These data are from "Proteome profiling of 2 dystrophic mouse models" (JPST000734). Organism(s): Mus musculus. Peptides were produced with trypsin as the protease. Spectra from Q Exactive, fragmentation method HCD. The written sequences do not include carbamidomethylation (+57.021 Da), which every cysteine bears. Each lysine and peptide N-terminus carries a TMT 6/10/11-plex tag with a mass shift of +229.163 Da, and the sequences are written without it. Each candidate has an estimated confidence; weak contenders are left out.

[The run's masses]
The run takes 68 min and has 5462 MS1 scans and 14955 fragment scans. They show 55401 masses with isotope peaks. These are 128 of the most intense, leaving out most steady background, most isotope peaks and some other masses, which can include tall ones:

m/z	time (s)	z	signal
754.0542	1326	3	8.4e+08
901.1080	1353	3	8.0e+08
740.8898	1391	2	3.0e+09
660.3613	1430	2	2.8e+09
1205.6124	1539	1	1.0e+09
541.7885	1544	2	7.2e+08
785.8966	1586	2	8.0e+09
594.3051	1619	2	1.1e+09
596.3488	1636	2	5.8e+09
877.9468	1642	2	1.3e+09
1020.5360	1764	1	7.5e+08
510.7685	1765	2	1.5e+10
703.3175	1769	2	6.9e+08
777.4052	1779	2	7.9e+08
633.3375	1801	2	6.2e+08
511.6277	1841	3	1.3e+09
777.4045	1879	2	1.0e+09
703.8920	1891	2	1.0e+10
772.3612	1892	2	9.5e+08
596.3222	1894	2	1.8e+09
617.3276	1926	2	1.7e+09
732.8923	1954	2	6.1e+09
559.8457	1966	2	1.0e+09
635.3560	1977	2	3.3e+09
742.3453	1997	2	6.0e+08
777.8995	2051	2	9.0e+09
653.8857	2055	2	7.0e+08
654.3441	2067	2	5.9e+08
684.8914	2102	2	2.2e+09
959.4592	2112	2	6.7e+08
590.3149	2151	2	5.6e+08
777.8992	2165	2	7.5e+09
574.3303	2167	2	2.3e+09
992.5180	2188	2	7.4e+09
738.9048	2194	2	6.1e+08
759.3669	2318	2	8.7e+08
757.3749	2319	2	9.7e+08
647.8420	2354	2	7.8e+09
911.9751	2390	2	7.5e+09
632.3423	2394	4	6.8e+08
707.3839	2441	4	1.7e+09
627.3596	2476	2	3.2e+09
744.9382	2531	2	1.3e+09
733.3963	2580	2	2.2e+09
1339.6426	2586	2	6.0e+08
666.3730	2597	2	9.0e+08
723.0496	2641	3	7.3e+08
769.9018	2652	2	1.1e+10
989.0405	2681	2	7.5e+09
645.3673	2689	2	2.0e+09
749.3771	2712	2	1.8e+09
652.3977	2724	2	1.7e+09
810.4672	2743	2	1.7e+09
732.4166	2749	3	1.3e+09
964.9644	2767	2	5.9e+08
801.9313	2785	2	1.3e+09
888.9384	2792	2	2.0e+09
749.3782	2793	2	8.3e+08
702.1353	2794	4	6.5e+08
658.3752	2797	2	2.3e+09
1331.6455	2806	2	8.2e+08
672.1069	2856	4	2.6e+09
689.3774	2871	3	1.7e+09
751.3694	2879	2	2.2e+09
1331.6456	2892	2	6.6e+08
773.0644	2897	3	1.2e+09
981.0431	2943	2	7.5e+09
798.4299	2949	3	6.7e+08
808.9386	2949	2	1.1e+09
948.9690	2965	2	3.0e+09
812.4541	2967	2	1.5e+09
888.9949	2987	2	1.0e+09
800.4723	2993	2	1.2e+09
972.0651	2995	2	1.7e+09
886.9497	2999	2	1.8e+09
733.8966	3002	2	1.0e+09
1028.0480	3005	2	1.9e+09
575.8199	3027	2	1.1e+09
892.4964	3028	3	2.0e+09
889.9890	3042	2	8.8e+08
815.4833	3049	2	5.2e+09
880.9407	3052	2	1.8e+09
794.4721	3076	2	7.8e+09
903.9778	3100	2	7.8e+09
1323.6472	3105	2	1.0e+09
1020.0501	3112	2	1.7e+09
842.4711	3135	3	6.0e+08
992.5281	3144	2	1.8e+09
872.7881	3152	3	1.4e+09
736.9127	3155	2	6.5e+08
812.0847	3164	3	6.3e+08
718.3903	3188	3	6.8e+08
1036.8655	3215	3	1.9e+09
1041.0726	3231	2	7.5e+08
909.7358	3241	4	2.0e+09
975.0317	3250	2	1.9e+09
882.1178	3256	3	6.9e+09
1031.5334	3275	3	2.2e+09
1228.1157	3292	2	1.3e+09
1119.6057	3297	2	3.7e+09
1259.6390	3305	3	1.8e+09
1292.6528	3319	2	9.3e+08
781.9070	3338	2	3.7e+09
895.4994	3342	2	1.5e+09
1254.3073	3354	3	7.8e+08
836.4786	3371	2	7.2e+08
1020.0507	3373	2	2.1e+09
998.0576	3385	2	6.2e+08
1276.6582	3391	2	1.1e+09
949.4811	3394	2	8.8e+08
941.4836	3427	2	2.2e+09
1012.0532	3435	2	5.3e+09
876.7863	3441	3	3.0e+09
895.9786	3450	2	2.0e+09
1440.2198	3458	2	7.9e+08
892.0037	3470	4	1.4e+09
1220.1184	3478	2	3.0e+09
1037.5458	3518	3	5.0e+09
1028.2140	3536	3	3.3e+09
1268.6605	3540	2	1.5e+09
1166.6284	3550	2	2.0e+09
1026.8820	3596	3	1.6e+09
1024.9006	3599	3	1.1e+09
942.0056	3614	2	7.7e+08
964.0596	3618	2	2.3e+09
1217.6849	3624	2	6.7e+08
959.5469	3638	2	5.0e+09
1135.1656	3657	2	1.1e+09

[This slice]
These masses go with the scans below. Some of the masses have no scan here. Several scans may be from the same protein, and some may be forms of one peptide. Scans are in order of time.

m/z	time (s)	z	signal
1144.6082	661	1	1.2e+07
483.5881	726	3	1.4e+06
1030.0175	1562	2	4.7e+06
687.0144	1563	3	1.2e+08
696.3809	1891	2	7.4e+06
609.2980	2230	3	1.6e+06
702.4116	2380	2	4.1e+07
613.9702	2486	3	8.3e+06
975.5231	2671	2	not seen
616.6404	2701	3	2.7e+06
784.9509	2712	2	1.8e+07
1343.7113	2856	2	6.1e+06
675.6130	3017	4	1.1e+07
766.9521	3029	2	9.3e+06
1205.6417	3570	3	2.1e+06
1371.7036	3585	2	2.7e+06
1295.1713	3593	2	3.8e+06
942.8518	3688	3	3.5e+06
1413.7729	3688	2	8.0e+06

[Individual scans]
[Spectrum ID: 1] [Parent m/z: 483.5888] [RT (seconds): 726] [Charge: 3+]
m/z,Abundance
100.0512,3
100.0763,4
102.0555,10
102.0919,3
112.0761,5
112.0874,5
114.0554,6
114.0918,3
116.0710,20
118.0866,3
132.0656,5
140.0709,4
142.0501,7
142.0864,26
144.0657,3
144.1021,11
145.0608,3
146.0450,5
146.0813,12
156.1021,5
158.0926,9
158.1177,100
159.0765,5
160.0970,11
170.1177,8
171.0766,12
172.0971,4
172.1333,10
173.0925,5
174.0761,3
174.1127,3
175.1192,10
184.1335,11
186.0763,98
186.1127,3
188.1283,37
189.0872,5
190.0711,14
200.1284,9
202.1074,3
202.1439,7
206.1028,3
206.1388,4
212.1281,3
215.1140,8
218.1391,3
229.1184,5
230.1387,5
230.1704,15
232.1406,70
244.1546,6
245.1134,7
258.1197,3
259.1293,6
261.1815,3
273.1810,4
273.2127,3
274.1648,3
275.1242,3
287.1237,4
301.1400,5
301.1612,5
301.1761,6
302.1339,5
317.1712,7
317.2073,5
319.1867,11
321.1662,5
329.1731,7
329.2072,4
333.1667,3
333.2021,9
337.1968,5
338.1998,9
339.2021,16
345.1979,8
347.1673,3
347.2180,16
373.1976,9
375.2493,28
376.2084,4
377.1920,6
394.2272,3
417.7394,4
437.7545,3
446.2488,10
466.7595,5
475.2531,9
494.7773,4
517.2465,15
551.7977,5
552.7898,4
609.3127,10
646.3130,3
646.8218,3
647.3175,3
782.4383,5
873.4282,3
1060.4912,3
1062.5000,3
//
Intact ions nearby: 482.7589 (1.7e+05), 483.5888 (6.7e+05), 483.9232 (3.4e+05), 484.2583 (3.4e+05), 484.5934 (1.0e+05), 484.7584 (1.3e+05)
Likeliest peptide: DGDKNNDGR
Certainty: near certain
Assigned peaks:
232.1406  y2
517.2465  b3
230.1704  cleaved tag
175.1192  y1
609.3127  b7^2
158.0926  y1-17
215.1140  y2-17
345.1979  b1
466.7595  y6^2
551.7977  b6^2
112.0874  immonium R-17
552.7898  y8^2
494.7773  b5^2
437.7545  b4^2
347.1673  y3

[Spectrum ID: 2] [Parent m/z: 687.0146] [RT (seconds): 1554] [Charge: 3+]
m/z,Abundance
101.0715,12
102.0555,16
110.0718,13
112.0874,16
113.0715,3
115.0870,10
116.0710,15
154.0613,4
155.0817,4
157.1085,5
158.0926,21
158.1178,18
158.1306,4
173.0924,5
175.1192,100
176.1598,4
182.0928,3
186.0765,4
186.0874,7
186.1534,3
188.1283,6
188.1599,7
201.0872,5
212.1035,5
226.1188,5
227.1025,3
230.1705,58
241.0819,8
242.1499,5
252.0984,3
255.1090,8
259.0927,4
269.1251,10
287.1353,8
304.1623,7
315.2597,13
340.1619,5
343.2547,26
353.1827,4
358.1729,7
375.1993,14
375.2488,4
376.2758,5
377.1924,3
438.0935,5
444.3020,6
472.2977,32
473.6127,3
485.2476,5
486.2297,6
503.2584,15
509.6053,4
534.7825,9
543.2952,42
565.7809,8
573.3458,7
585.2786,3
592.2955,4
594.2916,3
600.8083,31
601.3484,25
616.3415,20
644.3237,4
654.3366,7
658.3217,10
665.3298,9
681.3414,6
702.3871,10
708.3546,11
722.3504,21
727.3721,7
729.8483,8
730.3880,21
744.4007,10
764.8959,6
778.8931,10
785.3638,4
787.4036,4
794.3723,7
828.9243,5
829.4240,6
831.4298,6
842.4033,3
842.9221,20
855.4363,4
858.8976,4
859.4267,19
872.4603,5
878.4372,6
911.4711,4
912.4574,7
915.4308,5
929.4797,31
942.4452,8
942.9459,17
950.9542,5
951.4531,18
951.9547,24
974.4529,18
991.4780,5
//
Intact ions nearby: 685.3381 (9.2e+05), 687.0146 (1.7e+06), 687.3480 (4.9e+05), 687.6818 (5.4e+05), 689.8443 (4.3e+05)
Likeliest peptide: LEEEEDRGQQLQAER
Certainty: near certain
Assigned peaks:
175.1192  y1
230.1705  cleaved tag
543.2952  y9^2
472.2977  b2
600.8083  y10^2
929.4797  y8
343.2547  b1
722.3504  b10^2
158.0926  y1-17
730.3880  b4
842.9221  b12^2
616.3415  y5
859.4267  b5
974.4529  b6
102.0555  immonium E
112.0874  immonium R-17
503.2584  y4
375.1993  y3
315.2597  a1
101.0715  immonium Q
744.4007  y6
778.8931  b11^2
702.3871  a4
658.3217  b9^2
534.7825  y9-17^2
665.3298  y11^2
241.0819  internal EE-18
729.8483  y12^2
565.7809  b7^2
287.1353  y2-17
304.1623  y2
727.3721  y6-17
794.3723  y13^2
573.3458  a3
186.0874  internal GQ
912.4574  y8-17
358.1729  y3-17
878.4372  b13^2
681.3414  p-17^3
831.4298  a5
486.2297  y4-17
444.3020  a2
157.1085  y1-18
485.2476  y4-18
242.1499  internal QL
173.0924  internal AE-28
201.0872  internal AE
872.4603  y7
259.0927  internal EE
858.8976  y14^2
911.4711  y8-18
855.4363  y7-17
592.2955  y10-17^2
785.3638  y13-18^2
594.2916  b8^2

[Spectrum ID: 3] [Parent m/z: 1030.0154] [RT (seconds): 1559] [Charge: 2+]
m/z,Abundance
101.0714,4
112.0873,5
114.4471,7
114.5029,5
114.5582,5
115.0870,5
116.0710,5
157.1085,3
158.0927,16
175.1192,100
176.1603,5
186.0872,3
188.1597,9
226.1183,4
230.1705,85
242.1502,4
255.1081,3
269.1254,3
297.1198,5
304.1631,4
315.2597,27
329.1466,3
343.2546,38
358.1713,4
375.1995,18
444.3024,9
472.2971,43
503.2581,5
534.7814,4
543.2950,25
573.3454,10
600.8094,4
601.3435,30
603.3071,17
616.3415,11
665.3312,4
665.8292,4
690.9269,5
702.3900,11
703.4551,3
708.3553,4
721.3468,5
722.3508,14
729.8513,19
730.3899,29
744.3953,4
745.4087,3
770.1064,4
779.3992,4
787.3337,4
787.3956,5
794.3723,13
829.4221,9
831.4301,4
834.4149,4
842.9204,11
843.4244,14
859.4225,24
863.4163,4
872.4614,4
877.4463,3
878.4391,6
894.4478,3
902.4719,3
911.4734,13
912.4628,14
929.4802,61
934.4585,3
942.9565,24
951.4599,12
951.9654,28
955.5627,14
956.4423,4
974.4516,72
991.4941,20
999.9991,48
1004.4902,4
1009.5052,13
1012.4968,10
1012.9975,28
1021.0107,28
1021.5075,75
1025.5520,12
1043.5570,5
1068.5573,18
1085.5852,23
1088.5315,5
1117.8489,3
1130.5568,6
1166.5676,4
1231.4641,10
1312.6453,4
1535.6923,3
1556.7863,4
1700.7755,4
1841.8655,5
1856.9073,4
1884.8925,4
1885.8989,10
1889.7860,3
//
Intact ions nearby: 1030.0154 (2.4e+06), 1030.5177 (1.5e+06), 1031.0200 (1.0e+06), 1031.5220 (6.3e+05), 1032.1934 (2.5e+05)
Same neutral mass as scan 2, at another charge and at about the same time. The peaks in common include that scan's y6, y7, y8, y9^2, y10^2, y11^2, y12^2 and y13^2.
Likeliest peptide: LEEEEDRGQQLQAER
Certainty: near certain
Assigned peaks:
175.1192  y1
230.1705  cleaved tag
1021.5075  p-17^2
974.4516  b6
929.4802  y8
472.2971  b2
343.2546  b1
601.3435  b3
730.3899  b4
1021.0107  p-18^2
315.2597  a1
543.2950  y9^2
942.9565  b14^2
859.4225  b5
1085.5852  y9
729.8513  y12^2
1068.5573  y9-17
375.1995  y3
158.0927  y1-17
912.4628  y8-17
843.4244  b12^2 isotope
722.3508  b10^2
794.3723  y13^2
911.4734  y8-18
616.3415  y5
702.3900  a4
842.9204  b12^2
573.3454  a3
444.3024  a2
1130.5568  b7
878.4391  b13^2
503.2581  y4
112.0873  immonium R-17
744.3953  y6
1556.7863  b11
600.8094  y10^2
665.8292  y11^2 isotope
956.4423  b6-18
831.4301  a5
872.4614  y7
304.1631  y2
358.1713  y3-17
242.1502  internal QL
534.7814  y9-17^2
834.4149  b12-17^2
665.3312  y11^2
101.0714  immonium Q
934.4585  b14-17^2
186.0872  internal GQ
157.1085  y1-18
329.1466  internal QAE

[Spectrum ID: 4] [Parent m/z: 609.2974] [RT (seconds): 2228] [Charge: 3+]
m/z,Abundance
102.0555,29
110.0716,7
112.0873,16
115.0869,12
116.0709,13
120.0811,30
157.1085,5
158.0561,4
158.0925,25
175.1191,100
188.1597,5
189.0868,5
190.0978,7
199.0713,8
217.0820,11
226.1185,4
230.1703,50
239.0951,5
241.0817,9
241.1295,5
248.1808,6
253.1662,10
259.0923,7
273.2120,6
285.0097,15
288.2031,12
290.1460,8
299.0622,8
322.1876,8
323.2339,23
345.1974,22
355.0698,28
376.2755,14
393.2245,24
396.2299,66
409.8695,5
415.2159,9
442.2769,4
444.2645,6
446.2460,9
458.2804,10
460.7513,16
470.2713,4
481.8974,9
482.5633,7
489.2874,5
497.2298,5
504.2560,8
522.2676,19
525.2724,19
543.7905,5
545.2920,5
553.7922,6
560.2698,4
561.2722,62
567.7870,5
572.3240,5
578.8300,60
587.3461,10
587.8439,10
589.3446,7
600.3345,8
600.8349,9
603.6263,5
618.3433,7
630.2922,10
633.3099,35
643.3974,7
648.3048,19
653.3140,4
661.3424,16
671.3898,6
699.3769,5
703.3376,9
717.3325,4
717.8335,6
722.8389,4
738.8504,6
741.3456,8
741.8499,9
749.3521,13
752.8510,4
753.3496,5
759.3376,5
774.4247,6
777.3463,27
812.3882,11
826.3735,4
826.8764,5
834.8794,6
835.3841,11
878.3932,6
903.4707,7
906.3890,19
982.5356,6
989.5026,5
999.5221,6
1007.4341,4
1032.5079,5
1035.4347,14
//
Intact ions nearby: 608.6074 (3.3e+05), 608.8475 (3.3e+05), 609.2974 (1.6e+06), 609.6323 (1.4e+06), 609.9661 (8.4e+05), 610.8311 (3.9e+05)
Likeliest peptide: DTDSEEEIREAFR
Certainty: near certain
Assigned peaks:
175.1191  y1
396.2299  y6^2
561.2722  b3
230.1703  cleaved tag
633.3099  y10^2
120.0811  immonium F
102.0555  immonium E
777.3463  b5
158.0925  y1-17
393.2245  y3
345.1974  b1
525.2724  y8^2
648.3048  b4
522.2676  y4
906.3890  b6
661.3424  y5-17
112.0873  immonium R-17
460.7513  y7^2
1035.4347  b7
749.3521  a5
217.0820  internal TD
630.2922  b4-18
241.0817  internal EE-18
446.2460  b2
741.8499  y12^2 isotope
322.1876  y2
741.3456  y12^2
199.0713  internal TD-18
504.2560  y4-18
259.0923  internal EE
903.4707  y7-17
774.4247  y6-17
717.8335  b10^2 isotope
878.3932  a6
759.3376  b5-18
753.3496  b11^2 isotope
157.1085  y1-18
189.0868  internal TD-28
603.6263  p-17^3
1032.5079  y8-17
470.2713  internal IREA
1007.4341  a7
717.3325  b10^2
752.8510  b11^2

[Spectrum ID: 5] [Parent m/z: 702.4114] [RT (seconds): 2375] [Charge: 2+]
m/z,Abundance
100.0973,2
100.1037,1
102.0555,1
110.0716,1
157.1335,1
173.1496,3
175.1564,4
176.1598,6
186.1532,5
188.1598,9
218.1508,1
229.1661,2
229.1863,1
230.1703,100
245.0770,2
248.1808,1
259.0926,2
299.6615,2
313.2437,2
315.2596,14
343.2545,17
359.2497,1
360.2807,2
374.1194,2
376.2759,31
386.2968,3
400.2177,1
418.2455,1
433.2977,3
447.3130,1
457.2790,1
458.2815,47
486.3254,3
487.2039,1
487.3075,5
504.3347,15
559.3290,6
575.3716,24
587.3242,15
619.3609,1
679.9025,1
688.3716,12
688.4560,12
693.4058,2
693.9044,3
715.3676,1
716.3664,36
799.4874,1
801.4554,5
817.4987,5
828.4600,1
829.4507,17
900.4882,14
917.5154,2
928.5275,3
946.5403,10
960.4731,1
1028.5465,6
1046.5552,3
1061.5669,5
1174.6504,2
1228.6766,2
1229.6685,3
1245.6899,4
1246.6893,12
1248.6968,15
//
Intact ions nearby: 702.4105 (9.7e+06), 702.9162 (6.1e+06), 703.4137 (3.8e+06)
Likeliest peptide: LDEEIAQK
Certainty: near certain
Assigned peaks:
230.1703  cleaved tag
458.2815  b2
716.3664  b4
376.2759  y1
575.3716  y3
829.4507  b5
343.2545  b1
504.3347  y2
587.3242  b3
900.4882  b6
315.2596  a1
688.3716  a4
688.4560  y4
946.5403  y6
1028.5465  b7
559.3290  a3
801.4554  a5
817.4987  y5
1061.5669  y7
487.3075  y2-17
693.9044  p-17^2
928.5275  y6-18
486.3254  y2-18
374.1194  internal DEE
259.0926  internal EE
245.0770  internal DE
693.4058  p-18^2
799.4874  y5-18
359.2497  y1-17
102.0555  immonium E
487.2039  internal DEEI

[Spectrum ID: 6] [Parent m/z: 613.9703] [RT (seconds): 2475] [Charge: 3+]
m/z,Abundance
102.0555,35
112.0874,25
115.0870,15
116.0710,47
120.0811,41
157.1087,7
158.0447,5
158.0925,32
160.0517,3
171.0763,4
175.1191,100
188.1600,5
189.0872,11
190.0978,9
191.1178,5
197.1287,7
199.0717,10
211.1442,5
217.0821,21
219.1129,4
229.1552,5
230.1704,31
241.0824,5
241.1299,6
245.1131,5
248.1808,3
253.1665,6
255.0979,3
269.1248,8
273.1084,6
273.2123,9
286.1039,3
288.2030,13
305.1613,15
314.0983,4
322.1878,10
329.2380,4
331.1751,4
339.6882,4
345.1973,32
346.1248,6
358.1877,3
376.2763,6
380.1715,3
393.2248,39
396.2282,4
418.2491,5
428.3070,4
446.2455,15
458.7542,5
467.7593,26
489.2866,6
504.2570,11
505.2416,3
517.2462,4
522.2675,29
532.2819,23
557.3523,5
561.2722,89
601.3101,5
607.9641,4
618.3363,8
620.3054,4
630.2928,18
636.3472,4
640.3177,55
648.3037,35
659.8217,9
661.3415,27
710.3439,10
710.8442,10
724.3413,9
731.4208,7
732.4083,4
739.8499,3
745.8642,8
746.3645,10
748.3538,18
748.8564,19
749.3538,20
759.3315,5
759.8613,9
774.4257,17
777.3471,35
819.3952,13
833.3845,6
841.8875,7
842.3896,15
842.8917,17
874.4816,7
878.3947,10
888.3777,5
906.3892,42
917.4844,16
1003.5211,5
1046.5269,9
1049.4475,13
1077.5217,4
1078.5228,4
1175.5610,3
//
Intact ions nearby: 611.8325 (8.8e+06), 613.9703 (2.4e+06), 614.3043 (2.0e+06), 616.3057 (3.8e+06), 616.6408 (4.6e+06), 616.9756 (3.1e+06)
Compared with scan 4, this peptide measures about 14.02 Da heavier. The peaks in common include that scan's b4, b5, b6, y1, y2, y3, y4 and y6^2. Shifted by that mass, divided by the ion's charge: that scan's b7 to 1049.4475, b10^2 to 724.3413, b11^2 to 759.8613, y7^2 to 467.7593, y8^2 to 532.2819.
Likeliest peptide: DTDSEEE[Methyl]IREAFR
Certainty: very likely
Assigned peaks:
175.1191  y1
561.2722  b3
640.3177  y10^2
906.3892  b6
120.0811  immonium F
393.2248  y3
777.3471  b5
102.0555  immonium E
648.3037  b4
345.1973  b1
158.0925  y1-17
230.1704  cleaved tag
522.2675  y4
661.3415  y5-17
467.7593  y7^2
112.0874  immonium R-17
532.2819  y8^2
217.0821  internal TD
749.3538  a5
748.8564  y12^2 isotope
748.3538  y12^2
630.2928  b4-18
774.4257  y6-17
917.4844  y7-17
305.1613  y2-17
446.2455  b2
1049.4475  b7
504.2570  y4-18
189.0872  internal TD-28
199.0717  internal TD-18
878.3947  a6
322.1878  y2
759.8613  b11^2
659.8217  b9^2
1046.5269  y8-17
724.3413  b10^2
157.1087  y1-18
346.1248  internal SEE
273.1084  internal EE[Methyl]
759.3315  b5-18
418.2491  a2
245.1131  internal EE[Methyl]-28
458.7542  y7-18^2
888.3777  b6-18
191.1178  internal AF-28
396.2282  y6^2
607.9641  p-18^3
331.1751  y5-17^2
620.3054  a4
339.6882  y5^2
219.1129  internal AF
505.2416  y4-17
1175.5610  y9-17
255.0979  internal EE[Methyl]-18

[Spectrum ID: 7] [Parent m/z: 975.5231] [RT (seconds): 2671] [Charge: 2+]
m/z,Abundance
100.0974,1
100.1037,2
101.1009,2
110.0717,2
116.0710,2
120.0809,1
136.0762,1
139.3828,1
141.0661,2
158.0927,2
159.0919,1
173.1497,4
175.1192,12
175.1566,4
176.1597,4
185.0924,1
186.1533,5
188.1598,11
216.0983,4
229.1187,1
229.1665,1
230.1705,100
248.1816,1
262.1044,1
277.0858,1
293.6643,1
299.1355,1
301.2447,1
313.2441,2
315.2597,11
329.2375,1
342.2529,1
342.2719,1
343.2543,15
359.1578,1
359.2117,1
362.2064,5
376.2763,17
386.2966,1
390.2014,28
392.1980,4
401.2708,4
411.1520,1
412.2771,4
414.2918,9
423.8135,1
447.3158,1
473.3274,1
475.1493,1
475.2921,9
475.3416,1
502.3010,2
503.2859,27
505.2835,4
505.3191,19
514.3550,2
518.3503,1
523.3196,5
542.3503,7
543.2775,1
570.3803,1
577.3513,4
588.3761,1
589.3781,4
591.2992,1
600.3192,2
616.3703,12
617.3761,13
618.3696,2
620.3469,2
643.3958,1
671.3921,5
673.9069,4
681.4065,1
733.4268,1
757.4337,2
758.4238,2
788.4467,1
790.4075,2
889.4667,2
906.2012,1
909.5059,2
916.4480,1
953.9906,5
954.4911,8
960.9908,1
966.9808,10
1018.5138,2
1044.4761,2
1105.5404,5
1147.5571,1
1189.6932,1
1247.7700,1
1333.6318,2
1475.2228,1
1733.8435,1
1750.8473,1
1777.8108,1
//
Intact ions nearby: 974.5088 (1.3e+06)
Likeliest peptide: unknown

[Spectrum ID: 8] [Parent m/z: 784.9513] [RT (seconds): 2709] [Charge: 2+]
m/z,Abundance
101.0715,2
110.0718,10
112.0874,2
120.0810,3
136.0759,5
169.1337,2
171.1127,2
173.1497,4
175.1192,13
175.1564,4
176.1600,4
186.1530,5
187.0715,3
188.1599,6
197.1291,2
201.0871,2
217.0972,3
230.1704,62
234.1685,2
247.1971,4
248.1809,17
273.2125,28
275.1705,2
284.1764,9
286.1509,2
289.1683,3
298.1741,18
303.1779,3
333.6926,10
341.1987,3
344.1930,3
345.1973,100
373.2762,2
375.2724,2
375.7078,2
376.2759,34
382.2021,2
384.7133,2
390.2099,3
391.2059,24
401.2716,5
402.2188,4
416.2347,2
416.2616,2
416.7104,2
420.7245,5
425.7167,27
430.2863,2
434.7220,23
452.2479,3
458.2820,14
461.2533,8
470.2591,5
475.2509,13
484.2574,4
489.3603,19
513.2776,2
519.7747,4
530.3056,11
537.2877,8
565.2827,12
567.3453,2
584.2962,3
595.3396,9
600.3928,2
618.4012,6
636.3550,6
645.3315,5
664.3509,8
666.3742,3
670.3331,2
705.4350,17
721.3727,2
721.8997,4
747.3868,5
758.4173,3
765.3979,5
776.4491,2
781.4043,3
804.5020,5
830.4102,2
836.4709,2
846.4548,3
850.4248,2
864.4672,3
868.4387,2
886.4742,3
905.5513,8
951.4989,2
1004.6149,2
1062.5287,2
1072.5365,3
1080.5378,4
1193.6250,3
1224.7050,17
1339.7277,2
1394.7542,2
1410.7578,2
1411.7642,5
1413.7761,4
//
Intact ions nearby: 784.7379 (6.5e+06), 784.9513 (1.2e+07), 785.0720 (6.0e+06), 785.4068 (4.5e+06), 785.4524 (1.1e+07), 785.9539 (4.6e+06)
Likeliest peptide: N[Deamidated]GYVTVSEIK
Certainty: near certain
Assigned peaks:
345.1973  b1
230.1704  cleaved tag
376.2759  y1
489.3603  y2
1224.7050  y9
705.4350  y4
565.2827  b3
537.2877  a3
664.3509  b4
905.5513  y6
636.3550  a4
618.4012  y3
136.0759  immonium Y
765.3979  b5
747.3868  b5-18
804.5020  y5
1080.5378  b8
402.2188  b2
846.4548  b6-18
864.4672  b6
1193.6250  b9
951.4989  b7
1004.6149  y7
836.4709  a6
1062.5287  b8-18
600.3928  y3-18

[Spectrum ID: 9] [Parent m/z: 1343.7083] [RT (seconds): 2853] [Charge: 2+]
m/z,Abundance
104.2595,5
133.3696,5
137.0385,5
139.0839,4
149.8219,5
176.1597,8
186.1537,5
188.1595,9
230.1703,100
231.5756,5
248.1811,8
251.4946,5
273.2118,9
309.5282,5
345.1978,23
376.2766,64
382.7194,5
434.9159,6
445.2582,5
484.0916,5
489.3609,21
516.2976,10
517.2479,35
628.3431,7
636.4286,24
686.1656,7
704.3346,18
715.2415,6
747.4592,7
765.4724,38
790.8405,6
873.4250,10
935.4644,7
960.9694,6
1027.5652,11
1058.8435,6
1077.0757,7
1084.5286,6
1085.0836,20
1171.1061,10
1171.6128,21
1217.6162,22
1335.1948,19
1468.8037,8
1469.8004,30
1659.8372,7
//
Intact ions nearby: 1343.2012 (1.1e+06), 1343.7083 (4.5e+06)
Likeliest peptide: DGDKNNDGRIDFDEFLK via the M+1 peak
Certainty: near certain
Assigned peaks:
230.1703  cleaved tag
376.2766  y1
765.4724  y4
517.2479  b3
1469.8004  y10 isotope
636.4286  y3
345.1978  b1
1217.6162  b7
489.3609  y2
1171.6128  y16^2 isotope
1085.0836  y14^2
1027.5652  y6
1171.1061  y16^2
1468.8037  y10
747.4592  y4-18
628.3431  y8^2
960.9694  b13^2

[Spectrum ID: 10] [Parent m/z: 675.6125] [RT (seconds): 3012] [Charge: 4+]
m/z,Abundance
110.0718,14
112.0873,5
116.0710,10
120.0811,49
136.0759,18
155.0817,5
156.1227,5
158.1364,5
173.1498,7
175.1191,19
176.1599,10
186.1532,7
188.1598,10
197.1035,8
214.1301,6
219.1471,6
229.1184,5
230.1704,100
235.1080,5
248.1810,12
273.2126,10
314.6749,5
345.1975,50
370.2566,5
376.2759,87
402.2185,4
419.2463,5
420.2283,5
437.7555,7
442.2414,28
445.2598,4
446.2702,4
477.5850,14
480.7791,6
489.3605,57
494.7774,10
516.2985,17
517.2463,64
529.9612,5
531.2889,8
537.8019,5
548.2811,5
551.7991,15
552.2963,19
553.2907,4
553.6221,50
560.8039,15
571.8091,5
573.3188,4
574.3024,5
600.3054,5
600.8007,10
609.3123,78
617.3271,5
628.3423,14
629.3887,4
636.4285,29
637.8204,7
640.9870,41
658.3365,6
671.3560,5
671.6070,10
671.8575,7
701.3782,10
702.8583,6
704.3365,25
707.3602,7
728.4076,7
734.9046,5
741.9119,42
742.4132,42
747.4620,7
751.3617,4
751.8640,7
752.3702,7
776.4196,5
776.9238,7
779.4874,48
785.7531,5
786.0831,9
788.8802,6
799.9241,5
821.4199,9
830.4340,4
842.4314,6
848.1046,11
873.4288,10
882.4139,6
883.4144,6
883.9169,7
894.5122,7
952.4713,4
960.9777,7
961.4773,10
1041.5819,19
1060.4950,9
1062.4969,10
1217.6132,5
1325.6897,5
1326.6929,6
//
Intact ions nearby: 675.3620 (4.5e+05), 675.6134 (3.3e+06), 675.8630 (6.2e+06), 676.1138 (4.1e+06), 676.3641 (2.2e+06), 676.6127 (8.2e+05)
Compared with scan 1, this peptide measures about 1250.68 Da heavier. Recurring here: scan 1's b1, b3, b4^2, b5^2, b6^2 and b7^2.
Likeliest peptide: DGDKNNDGRIDFDE[Methyl]FLK
Certainty: very likely
Assigned peaks:
230.1704  cleaved tag
376.2759  y1
609.3123  b7^2
517.2463  b3
489.3605  y2
553.6221  b11^3
345.1975  b1
120.0811  immonium F
779.4874  y4
742.4132  y10^2 isotope
741.9119  y10^2
640.9870  b13^3
636.4285  y3
442.2414  internal DGRI
1041.5819  y6
552.2963  b6^2 isotope
551.7991  b6^2
477.5850  b9^3
600.8007  b7-17^2
671.6070  p-17^4 isotope
961.4773  b13^2 isotope
701.3782  internal DKNN
494.7774  b5^2
786.0831  y16^3 isotope
821.4199  b11-17^2
960.9777  b13^2
894.5122  y5
637.8204  b8^2
707.3602  b9-17^2
437.7555  b4^2
671.8575  p-17^4 2nd isotope
728.4076  y14^3
214.1301  internal GR
112.0873  immonium R-17
1217.6132  b7
600.3054  b7-18^2
785.7531  y16^3
229.1184  internal ID
671.3560  p-17^4
952.4713  b13-17^2
402.2185  b2

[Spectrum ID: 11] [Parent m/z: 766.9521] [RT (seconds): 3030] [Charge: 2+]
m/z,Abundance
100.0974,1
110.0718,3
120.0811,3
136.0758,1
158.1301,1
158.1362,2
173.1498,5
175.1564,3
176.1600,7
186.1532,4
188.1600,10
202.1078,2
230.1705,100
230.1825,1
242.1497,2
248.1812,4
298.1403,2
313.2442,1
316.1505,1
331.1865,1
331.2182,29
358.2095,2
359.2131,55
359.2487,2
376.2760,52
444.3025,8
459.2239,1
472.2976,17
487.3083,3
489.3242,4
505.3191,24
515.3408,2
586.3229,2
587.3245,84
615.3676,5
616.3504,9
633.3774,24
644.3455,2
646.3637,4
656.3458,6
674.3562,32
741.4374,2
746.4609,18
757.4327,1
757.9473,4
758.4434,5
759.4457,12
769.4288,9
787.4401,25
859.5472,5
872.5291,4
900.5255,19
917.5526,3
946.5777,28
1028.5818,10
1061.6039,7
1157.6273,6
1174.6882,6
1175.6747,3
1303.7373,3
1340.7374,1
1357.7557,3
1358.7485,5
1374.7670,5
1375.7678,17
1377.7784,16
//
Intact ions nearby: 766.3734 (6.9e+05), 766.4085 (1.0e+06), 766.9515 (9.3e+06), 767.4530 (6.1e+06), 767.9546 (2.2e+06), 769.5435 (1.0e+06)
Likeliest peptide: ELDSLLQEK
Certainty: near certain
Assigned peaks:
230.1705  cleaved tag
587.3245  b3
359.2131  b1
376.2760  y1
674.3562  b4
331.2182  a1
946.5777  y6
787.4401  b5
505.3191  y2
633.3774  y3
900.5255  b6
746.4609  y4
472.2976  b2
759.4457  a5
1028.5818  b7
769.4288  b5-18
616.3504  y3-17
444.3025  a2
1061.6039  y7
1157.6273  b8
1174.6882  y8
656.3458  b4-18
758.4434  p-17^2
859.5472  y5
615.3676  y3-18
757.9473  p-18^2
872.5291  a6
646.3637  a4
487.3083  y2-18
298.1403  internal LDS-18
242.1497  internal LQ
359.2487  y1-17
316.1505  internal LDS

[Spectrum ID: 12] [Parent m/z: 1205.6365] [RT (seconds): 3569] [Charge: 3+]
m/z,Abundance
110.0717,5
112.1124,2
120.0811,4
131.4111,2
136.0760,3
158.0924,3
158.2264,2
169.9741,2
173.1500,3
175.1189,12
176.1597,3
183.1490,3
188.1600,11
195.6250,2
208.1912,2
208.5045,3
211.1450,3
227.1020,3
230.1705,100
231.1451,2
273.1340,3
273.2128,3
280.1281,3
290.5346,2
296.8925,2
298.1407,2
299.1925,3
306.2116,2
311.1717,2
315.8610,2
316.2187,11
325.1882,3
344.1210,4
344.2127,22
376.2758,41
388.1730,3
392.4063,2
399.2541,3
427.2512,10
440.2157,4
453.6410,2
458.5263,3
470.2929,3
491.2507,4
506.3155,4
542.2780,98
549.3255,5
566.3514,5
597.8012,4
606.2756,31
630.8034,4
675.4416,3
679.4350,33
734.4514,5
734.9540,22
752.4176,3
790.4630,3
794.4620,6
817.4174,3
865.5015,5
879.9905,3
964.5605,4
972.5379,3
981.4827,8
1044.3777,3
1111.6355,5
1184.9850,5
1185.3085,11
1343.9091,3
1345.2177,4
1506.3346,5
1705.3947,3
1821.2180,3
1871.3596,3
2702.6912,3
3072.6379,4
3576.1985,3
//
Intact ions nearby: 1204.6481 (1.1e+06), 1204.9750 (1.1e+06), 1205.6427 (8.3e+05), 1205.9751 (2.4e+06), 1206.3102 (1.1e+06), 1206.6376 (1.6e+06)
Likeliest peptide: NM[Oxidation]DPLNDNVTSLLNASSDKFVADLW[Trp->Kynurenin]K
Certainty: toss-up
Assigned peaks:
230.1705  cleaved tag
542.2780  b3-64
376.2758  y1
679.4350  y3
606.2756  b3
344.2127  b1
734.9540  y8^2
316.2187  a1
427.2512  b2-64
981.4827  b7-64
794.4620  y4
566.3514  y2
549.3255  y2-17
865.5015  y5
1111.6355  y7
120.0811  immonium F
344.1210  internal NDN
964.5605  y6
440.2157  internal DPLN
491.2507  b2
752.4176  b5-64
325.1882  internal PLN
675.4416  internal KFVA

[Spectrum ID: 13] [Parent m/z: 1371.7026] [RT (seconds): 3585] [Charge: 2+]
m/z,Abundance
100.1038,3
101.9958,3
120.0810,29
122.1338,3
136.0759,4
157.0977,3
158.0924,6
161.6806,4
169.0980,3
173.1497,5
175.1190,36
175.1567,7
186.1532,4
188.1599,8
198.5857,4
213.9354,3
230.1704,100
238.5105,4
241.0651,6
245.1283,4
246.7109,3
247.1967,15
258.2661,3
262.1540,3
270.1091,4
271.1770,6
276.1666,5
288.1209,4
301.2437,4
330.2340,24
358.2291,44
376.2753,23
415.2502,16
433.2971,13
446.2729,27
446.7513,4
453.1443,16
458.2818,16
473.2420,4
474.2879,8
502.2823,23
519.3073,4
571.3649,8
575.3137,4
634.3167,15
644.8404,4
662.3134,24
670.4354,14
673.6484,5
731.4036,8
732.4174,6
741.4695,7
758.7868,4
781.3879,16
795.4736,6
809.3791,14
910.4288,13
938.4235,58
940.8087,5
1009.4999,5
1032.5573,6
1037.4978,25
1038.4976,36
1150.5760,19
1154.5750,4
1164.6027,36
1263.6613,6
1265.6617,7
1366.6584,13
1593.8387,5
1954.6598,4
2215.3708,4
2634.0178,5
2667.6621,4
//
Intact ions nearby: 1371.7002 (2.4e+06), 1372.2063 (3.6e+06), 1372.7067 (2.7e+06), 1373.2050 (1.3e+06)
Likeliest peptide: QGSCFEVILISDANTFGVESALR
Certainty: near certain
Assigned peaks:
230.1704  cleaved tag
938.4235  b6
358.2291  b1
175.1190  y1
1164.6027  y11
120.0810  immonium F
446.2729  y4
1037.4978  b7
662.3134  b4
330.2340  a1
502.2823  b3
1150.5760  b8
415.2502  b2
781.3879  a5
634.3167  a4
809.3791  b5
1366.6584  y13
910.4288  a6
731.4036  y7
474.2879  a3
271.1770  y2-17
1263.6613  b9
158.0924  y1-17
1009.4999  a7
575.3137  y5
270.1091  internal ESA-18
288.1209  internal ESA
157.0977  internal GV

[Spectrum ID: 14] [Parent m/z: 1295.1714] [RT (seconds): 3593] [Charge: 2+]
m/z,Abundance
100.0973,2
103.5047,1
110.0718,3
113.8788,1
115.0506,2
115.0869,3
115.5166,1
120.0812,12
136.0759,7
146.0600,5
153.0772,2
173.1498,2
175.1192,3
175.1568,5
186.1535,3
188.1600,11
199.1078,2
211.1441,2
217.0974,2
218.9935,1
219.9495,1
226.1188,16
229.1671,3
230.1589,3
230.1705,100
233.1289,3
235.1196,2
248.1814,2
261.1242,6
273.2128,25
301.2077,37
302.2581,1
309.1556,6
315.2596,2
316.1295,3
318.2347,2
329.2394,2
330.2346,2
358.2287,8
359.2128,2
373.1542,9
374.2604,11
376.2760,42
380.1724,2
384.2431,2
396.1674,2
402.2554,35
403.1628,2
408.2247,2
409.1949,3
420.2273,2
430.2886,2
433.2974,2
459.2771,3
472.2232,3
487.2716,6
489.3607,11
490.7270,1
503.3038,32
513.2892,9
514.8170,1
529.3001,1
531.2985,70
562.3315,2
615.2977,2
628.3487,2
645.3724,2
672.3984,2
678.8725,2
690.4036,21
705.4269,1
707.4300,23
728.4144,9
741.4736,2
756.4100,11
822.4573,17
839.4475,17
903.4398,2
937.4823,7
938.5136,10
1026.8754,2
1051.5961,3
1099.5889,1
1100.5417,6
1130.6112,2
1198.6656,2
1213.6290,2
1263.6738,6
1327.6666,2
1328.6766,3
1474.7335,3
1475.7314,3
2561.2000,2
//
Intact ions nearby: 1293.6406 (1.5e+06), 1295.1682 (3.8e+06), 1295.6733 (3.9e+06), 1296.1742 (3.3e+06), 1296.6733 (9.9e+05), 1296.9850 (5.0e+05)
Likeliest peptide: ATEPQM[Oxidation]VLFNLYDDW[Dioxidation]LK
Certainty: very likely
Assigned peaks:
230.1705  cleaved tag
531.2985  b3
376.2760  y1
301.2077  b1
402.2554  b2
503.3038  a3
273.2128  a1
707.4300  y3
690.4036  y3-17
822.4573  y4
839.4475  b6-64
226.1188  internal PQ
120.0812  immonium F
374.2604  a2
489.3607  y2
756.4100  b5
938.5136  b7-64
513.2892  b3-18
728.4144  a5
373.1542  internal PQM[Oxidation]
937.4823  y5
136.0759  immonium Y
1100.5417  y6
1475.7314  y9 isotope
1051.5961  b8-64
1474.7335  y9
472.2232  internal PQM[Oxidation]V
1328.6766  y8 isotope
1327.6666  y8
628.3487  b4
384.2431  b2-18
1213.6290  y7
1198.6656  b9-64
903.4398  b6

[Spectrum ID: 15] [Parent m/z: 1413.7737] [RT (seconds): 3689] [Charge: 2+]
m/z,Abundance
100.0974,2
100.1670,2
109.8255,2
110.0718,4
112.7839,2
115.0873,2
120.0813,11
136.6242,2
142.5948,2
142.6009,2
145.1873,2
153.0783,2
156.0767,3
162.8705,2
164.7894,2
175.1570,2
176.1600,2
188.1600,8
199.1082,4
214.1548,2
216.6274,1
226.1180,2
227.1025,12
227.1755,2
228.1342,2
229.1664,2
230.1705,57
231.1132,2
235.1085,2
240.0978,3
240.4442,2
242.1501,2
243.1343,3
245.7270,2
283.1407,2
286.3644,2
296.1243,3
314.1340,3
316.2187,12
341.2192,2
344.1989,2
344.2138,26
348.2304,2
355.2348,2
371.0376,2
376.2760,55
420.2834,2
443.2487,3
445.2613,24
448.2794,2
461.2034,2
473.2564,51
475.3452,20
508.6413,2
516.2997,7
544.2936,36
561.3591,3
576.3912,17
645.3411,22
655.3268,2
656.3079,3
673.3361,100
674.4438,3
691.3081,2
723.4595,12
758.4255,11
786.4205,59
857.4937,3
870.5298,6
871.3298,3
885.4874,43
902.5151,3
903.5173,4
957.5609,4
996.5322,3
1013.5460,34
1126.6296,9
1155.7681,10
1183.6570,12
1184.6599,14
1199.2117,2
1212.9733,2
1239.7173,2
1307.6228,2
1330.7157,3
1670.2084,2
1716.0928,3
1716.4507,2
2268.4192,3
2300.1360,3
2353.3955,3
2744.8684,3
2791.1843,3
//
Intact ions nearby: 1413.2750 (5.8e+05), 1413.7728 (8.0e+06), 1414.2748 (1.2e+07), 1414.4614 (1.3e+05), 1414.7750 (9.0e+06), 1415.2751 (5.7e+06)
Likeliest peptide: NEAELVQLIEQFPESFFTVK
Certainty: near certain
Assigned peaks:
673.3361  b4
786.4205  b5
230.1705  cleaved tag
376.2760  y1
473.2564  b2
885.4874  b6
544.2936  b3
1013.5460  b7
344.2138  b1
445.2613  a2
645.3411  a4
475.3452  y2
576.3912  y3
1184.6599  y8 isotope
1183.6570  y8
227.1025  internal PE
316.2187  a1
723.4595  y4
758.4255  a5
120.0813  immonium F
1126.6296  b8
516.2997  a3
870.5298  y5
199.1082  internal PE-28
957.5609  y6
296.1243  internal PES-18
1330.7157  y9
857.4937  a6
656.3079  b4-17
314.1340  internal PES
243.1343  internal EL
1239.7173  b9
242.1501  internal QL
341.2192  internal LVQ
228.1342  internal VQ
235.1085  internal SF
461.2034  internal FPES
227.1755  internal LI
655.3268  b4-18
214.1548  internal QL-28
355.2348  internal QLI

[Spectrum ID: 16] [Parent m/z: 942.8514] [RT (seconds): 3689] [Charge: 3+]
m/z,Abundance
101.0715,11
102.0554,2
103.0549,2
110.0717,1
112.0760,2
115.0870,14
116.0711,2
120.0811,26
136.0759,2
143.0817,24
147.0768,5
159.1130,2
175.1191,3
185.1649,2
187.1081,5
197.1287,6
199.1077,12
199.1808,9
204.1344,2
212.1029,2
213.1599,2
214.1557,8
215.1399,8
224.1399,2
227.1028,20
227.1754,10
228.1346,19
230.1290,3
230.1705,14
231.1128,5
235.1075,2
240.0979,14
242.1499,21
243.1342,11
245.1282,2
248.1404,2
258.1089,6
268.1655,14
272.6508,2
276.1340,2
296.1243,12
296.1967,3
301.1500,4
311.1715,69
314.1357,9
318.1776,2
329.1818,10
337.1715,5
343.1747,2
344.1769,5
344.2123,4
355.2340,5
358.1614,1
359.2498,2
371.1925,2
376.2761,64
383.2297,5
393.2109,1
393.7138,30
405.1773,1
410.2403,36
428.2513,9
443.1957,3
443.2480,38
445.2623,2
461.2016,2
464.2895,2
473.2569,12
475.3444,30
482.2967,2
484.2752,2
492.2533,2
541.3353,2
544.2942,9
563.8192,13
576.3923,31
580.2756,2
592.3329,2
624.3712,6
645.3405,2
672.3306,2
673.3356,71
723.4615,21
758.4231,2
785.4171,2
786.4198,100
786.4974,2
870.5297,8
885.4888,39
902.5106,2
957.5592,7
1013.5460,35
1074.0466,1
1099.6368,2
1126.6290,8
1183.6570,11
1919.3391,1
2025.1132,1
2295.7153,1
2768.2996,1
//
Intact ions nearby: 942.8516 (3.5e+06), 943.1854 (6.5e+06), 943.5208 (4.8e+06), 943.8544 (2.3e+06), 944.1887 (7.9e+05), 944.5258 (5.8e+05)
The same neutral mass as scan 15, at another charge and at about the same time. Shared peaks include scan 15's b8, y1, y2, y3, y4, y5, y6 and y8.
Likeliest peptide: NEAELVQLIEQFPESFFTVK
Certainty: near certain
Assigned peaks:
786.4198  b5
673.3356  b4
376.2761  y1
885.4888  b6
1013.5460  b7
576.3923  y3
475.3444  y2
120.0811  immonium F
723.4615  y4
242.1499  internal QL
227.1028  internal PE
228.1346  internal VQ
240.0979  internal EQ-18
230.1705  cleaved tag
199.1077  internal PE-28
473.2569  b2
296.1243  internal PES-18
101.0715  immonium Q
243.1342  internal EL
1183.6570  y8
227.1754  internal LI
544.2942  b3
314.1357  internal PES
199.1808  internal LI-28
1126.6290  b8
215.1399  internal EL-28
870.5297  y5
214.1557  internal QL-28
957.5592  y6
258.1089  internal EQ
355.2340  internal QLI
344.2123  b1
785.4171  y11-18^2
102.0554  immonium E
645.3405  a4
371.1925  internal IEQ
185.1649  internal LV-28
484.2752  internal QLIE
245.1282  internal FP
758.4231  a5
592.3329  y8^2
461.2016  internal FPES
276.1340  internal QF
235.1075  internal SF
248.1404  internal QF-28
359.2498  y1-17
213.1599  internal LV
445.2623  a2
405.1773  internal EQF

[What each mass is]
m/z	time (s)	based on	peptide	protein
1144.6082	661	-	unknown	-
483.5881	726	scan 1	DGDKNNDGR	Tnnc2 (or a close relative)
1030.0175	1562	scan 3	LEEEEDRGQQLQAER	a variant or close relative of Myh11
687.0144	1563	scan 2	LEEEEDRGQQLQAER	a variant or close relative of Myh11
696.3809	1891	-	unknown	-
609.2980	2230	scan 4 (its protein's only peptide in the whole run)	DTDSEEEIREAFR	Calm1 (or a close relative) (rests on one peptide)
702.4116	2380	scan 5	LDEEIAQK	Myh11
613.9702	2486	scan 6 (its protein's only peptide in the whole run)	DTDSEEE[Methyl]IREAFR	Calm1 (or a close relative) (rests on one peptide)
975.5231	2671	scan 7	unknown	-
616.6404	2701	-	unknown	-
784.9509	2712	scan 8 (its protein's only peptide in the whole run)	N[Deamidated]GYVTVSEIK	Snf8 (rests on one peptide)
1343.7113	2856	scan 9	DGDKNNDGRIDFDEFLK via the M+1 peak	Tnnc2
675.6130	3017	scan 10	DGDKNNDGRIDFDE[Methyl]FLK	Tnnc2
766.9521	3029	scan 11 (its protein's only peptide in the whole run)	ELDSLLQEK	Dhx36 (rests on one peptide)
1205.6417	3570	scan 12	NM[Oxidation]DPLNDNVTSLLNASSDKFVADLW[Trp->Kynurenin]K (only a guess)	Myh11, if the peptide is right
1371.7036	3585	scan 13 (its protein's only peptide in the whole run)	QGSCFEVILISDANTFGVESALR	Phospho1 (rests on one peptide)
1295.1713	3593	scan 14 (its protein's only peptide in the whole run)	ATEPQM[Oxidation]VLFNLYDDW[Dioxidation]LK	Prpf8 (rests on one peptide)
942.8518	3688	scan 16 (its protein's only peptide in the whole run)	NEAELVQLIEQFPESFFTVK	Mterf2 (rests on one peptide)
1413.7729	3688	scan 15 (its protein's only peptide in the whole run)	NEAELVQLIEQFPESFFTVK	Mterf2 (rests on one peptide)

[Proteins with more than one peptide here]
- Scans 1, 9 and 10: 2 peptides of Troponin C, skeletal muscle (Tnnc2, P20801). These scans cover residues 138-154 of its 160 residues. 1 of the peptides could also come from a close relative.
- Scans 2, 3 and 5: 2 peptides of Myosin-11 (Myh11, O08638) or of its close relatives. Scan 12 may belong here too.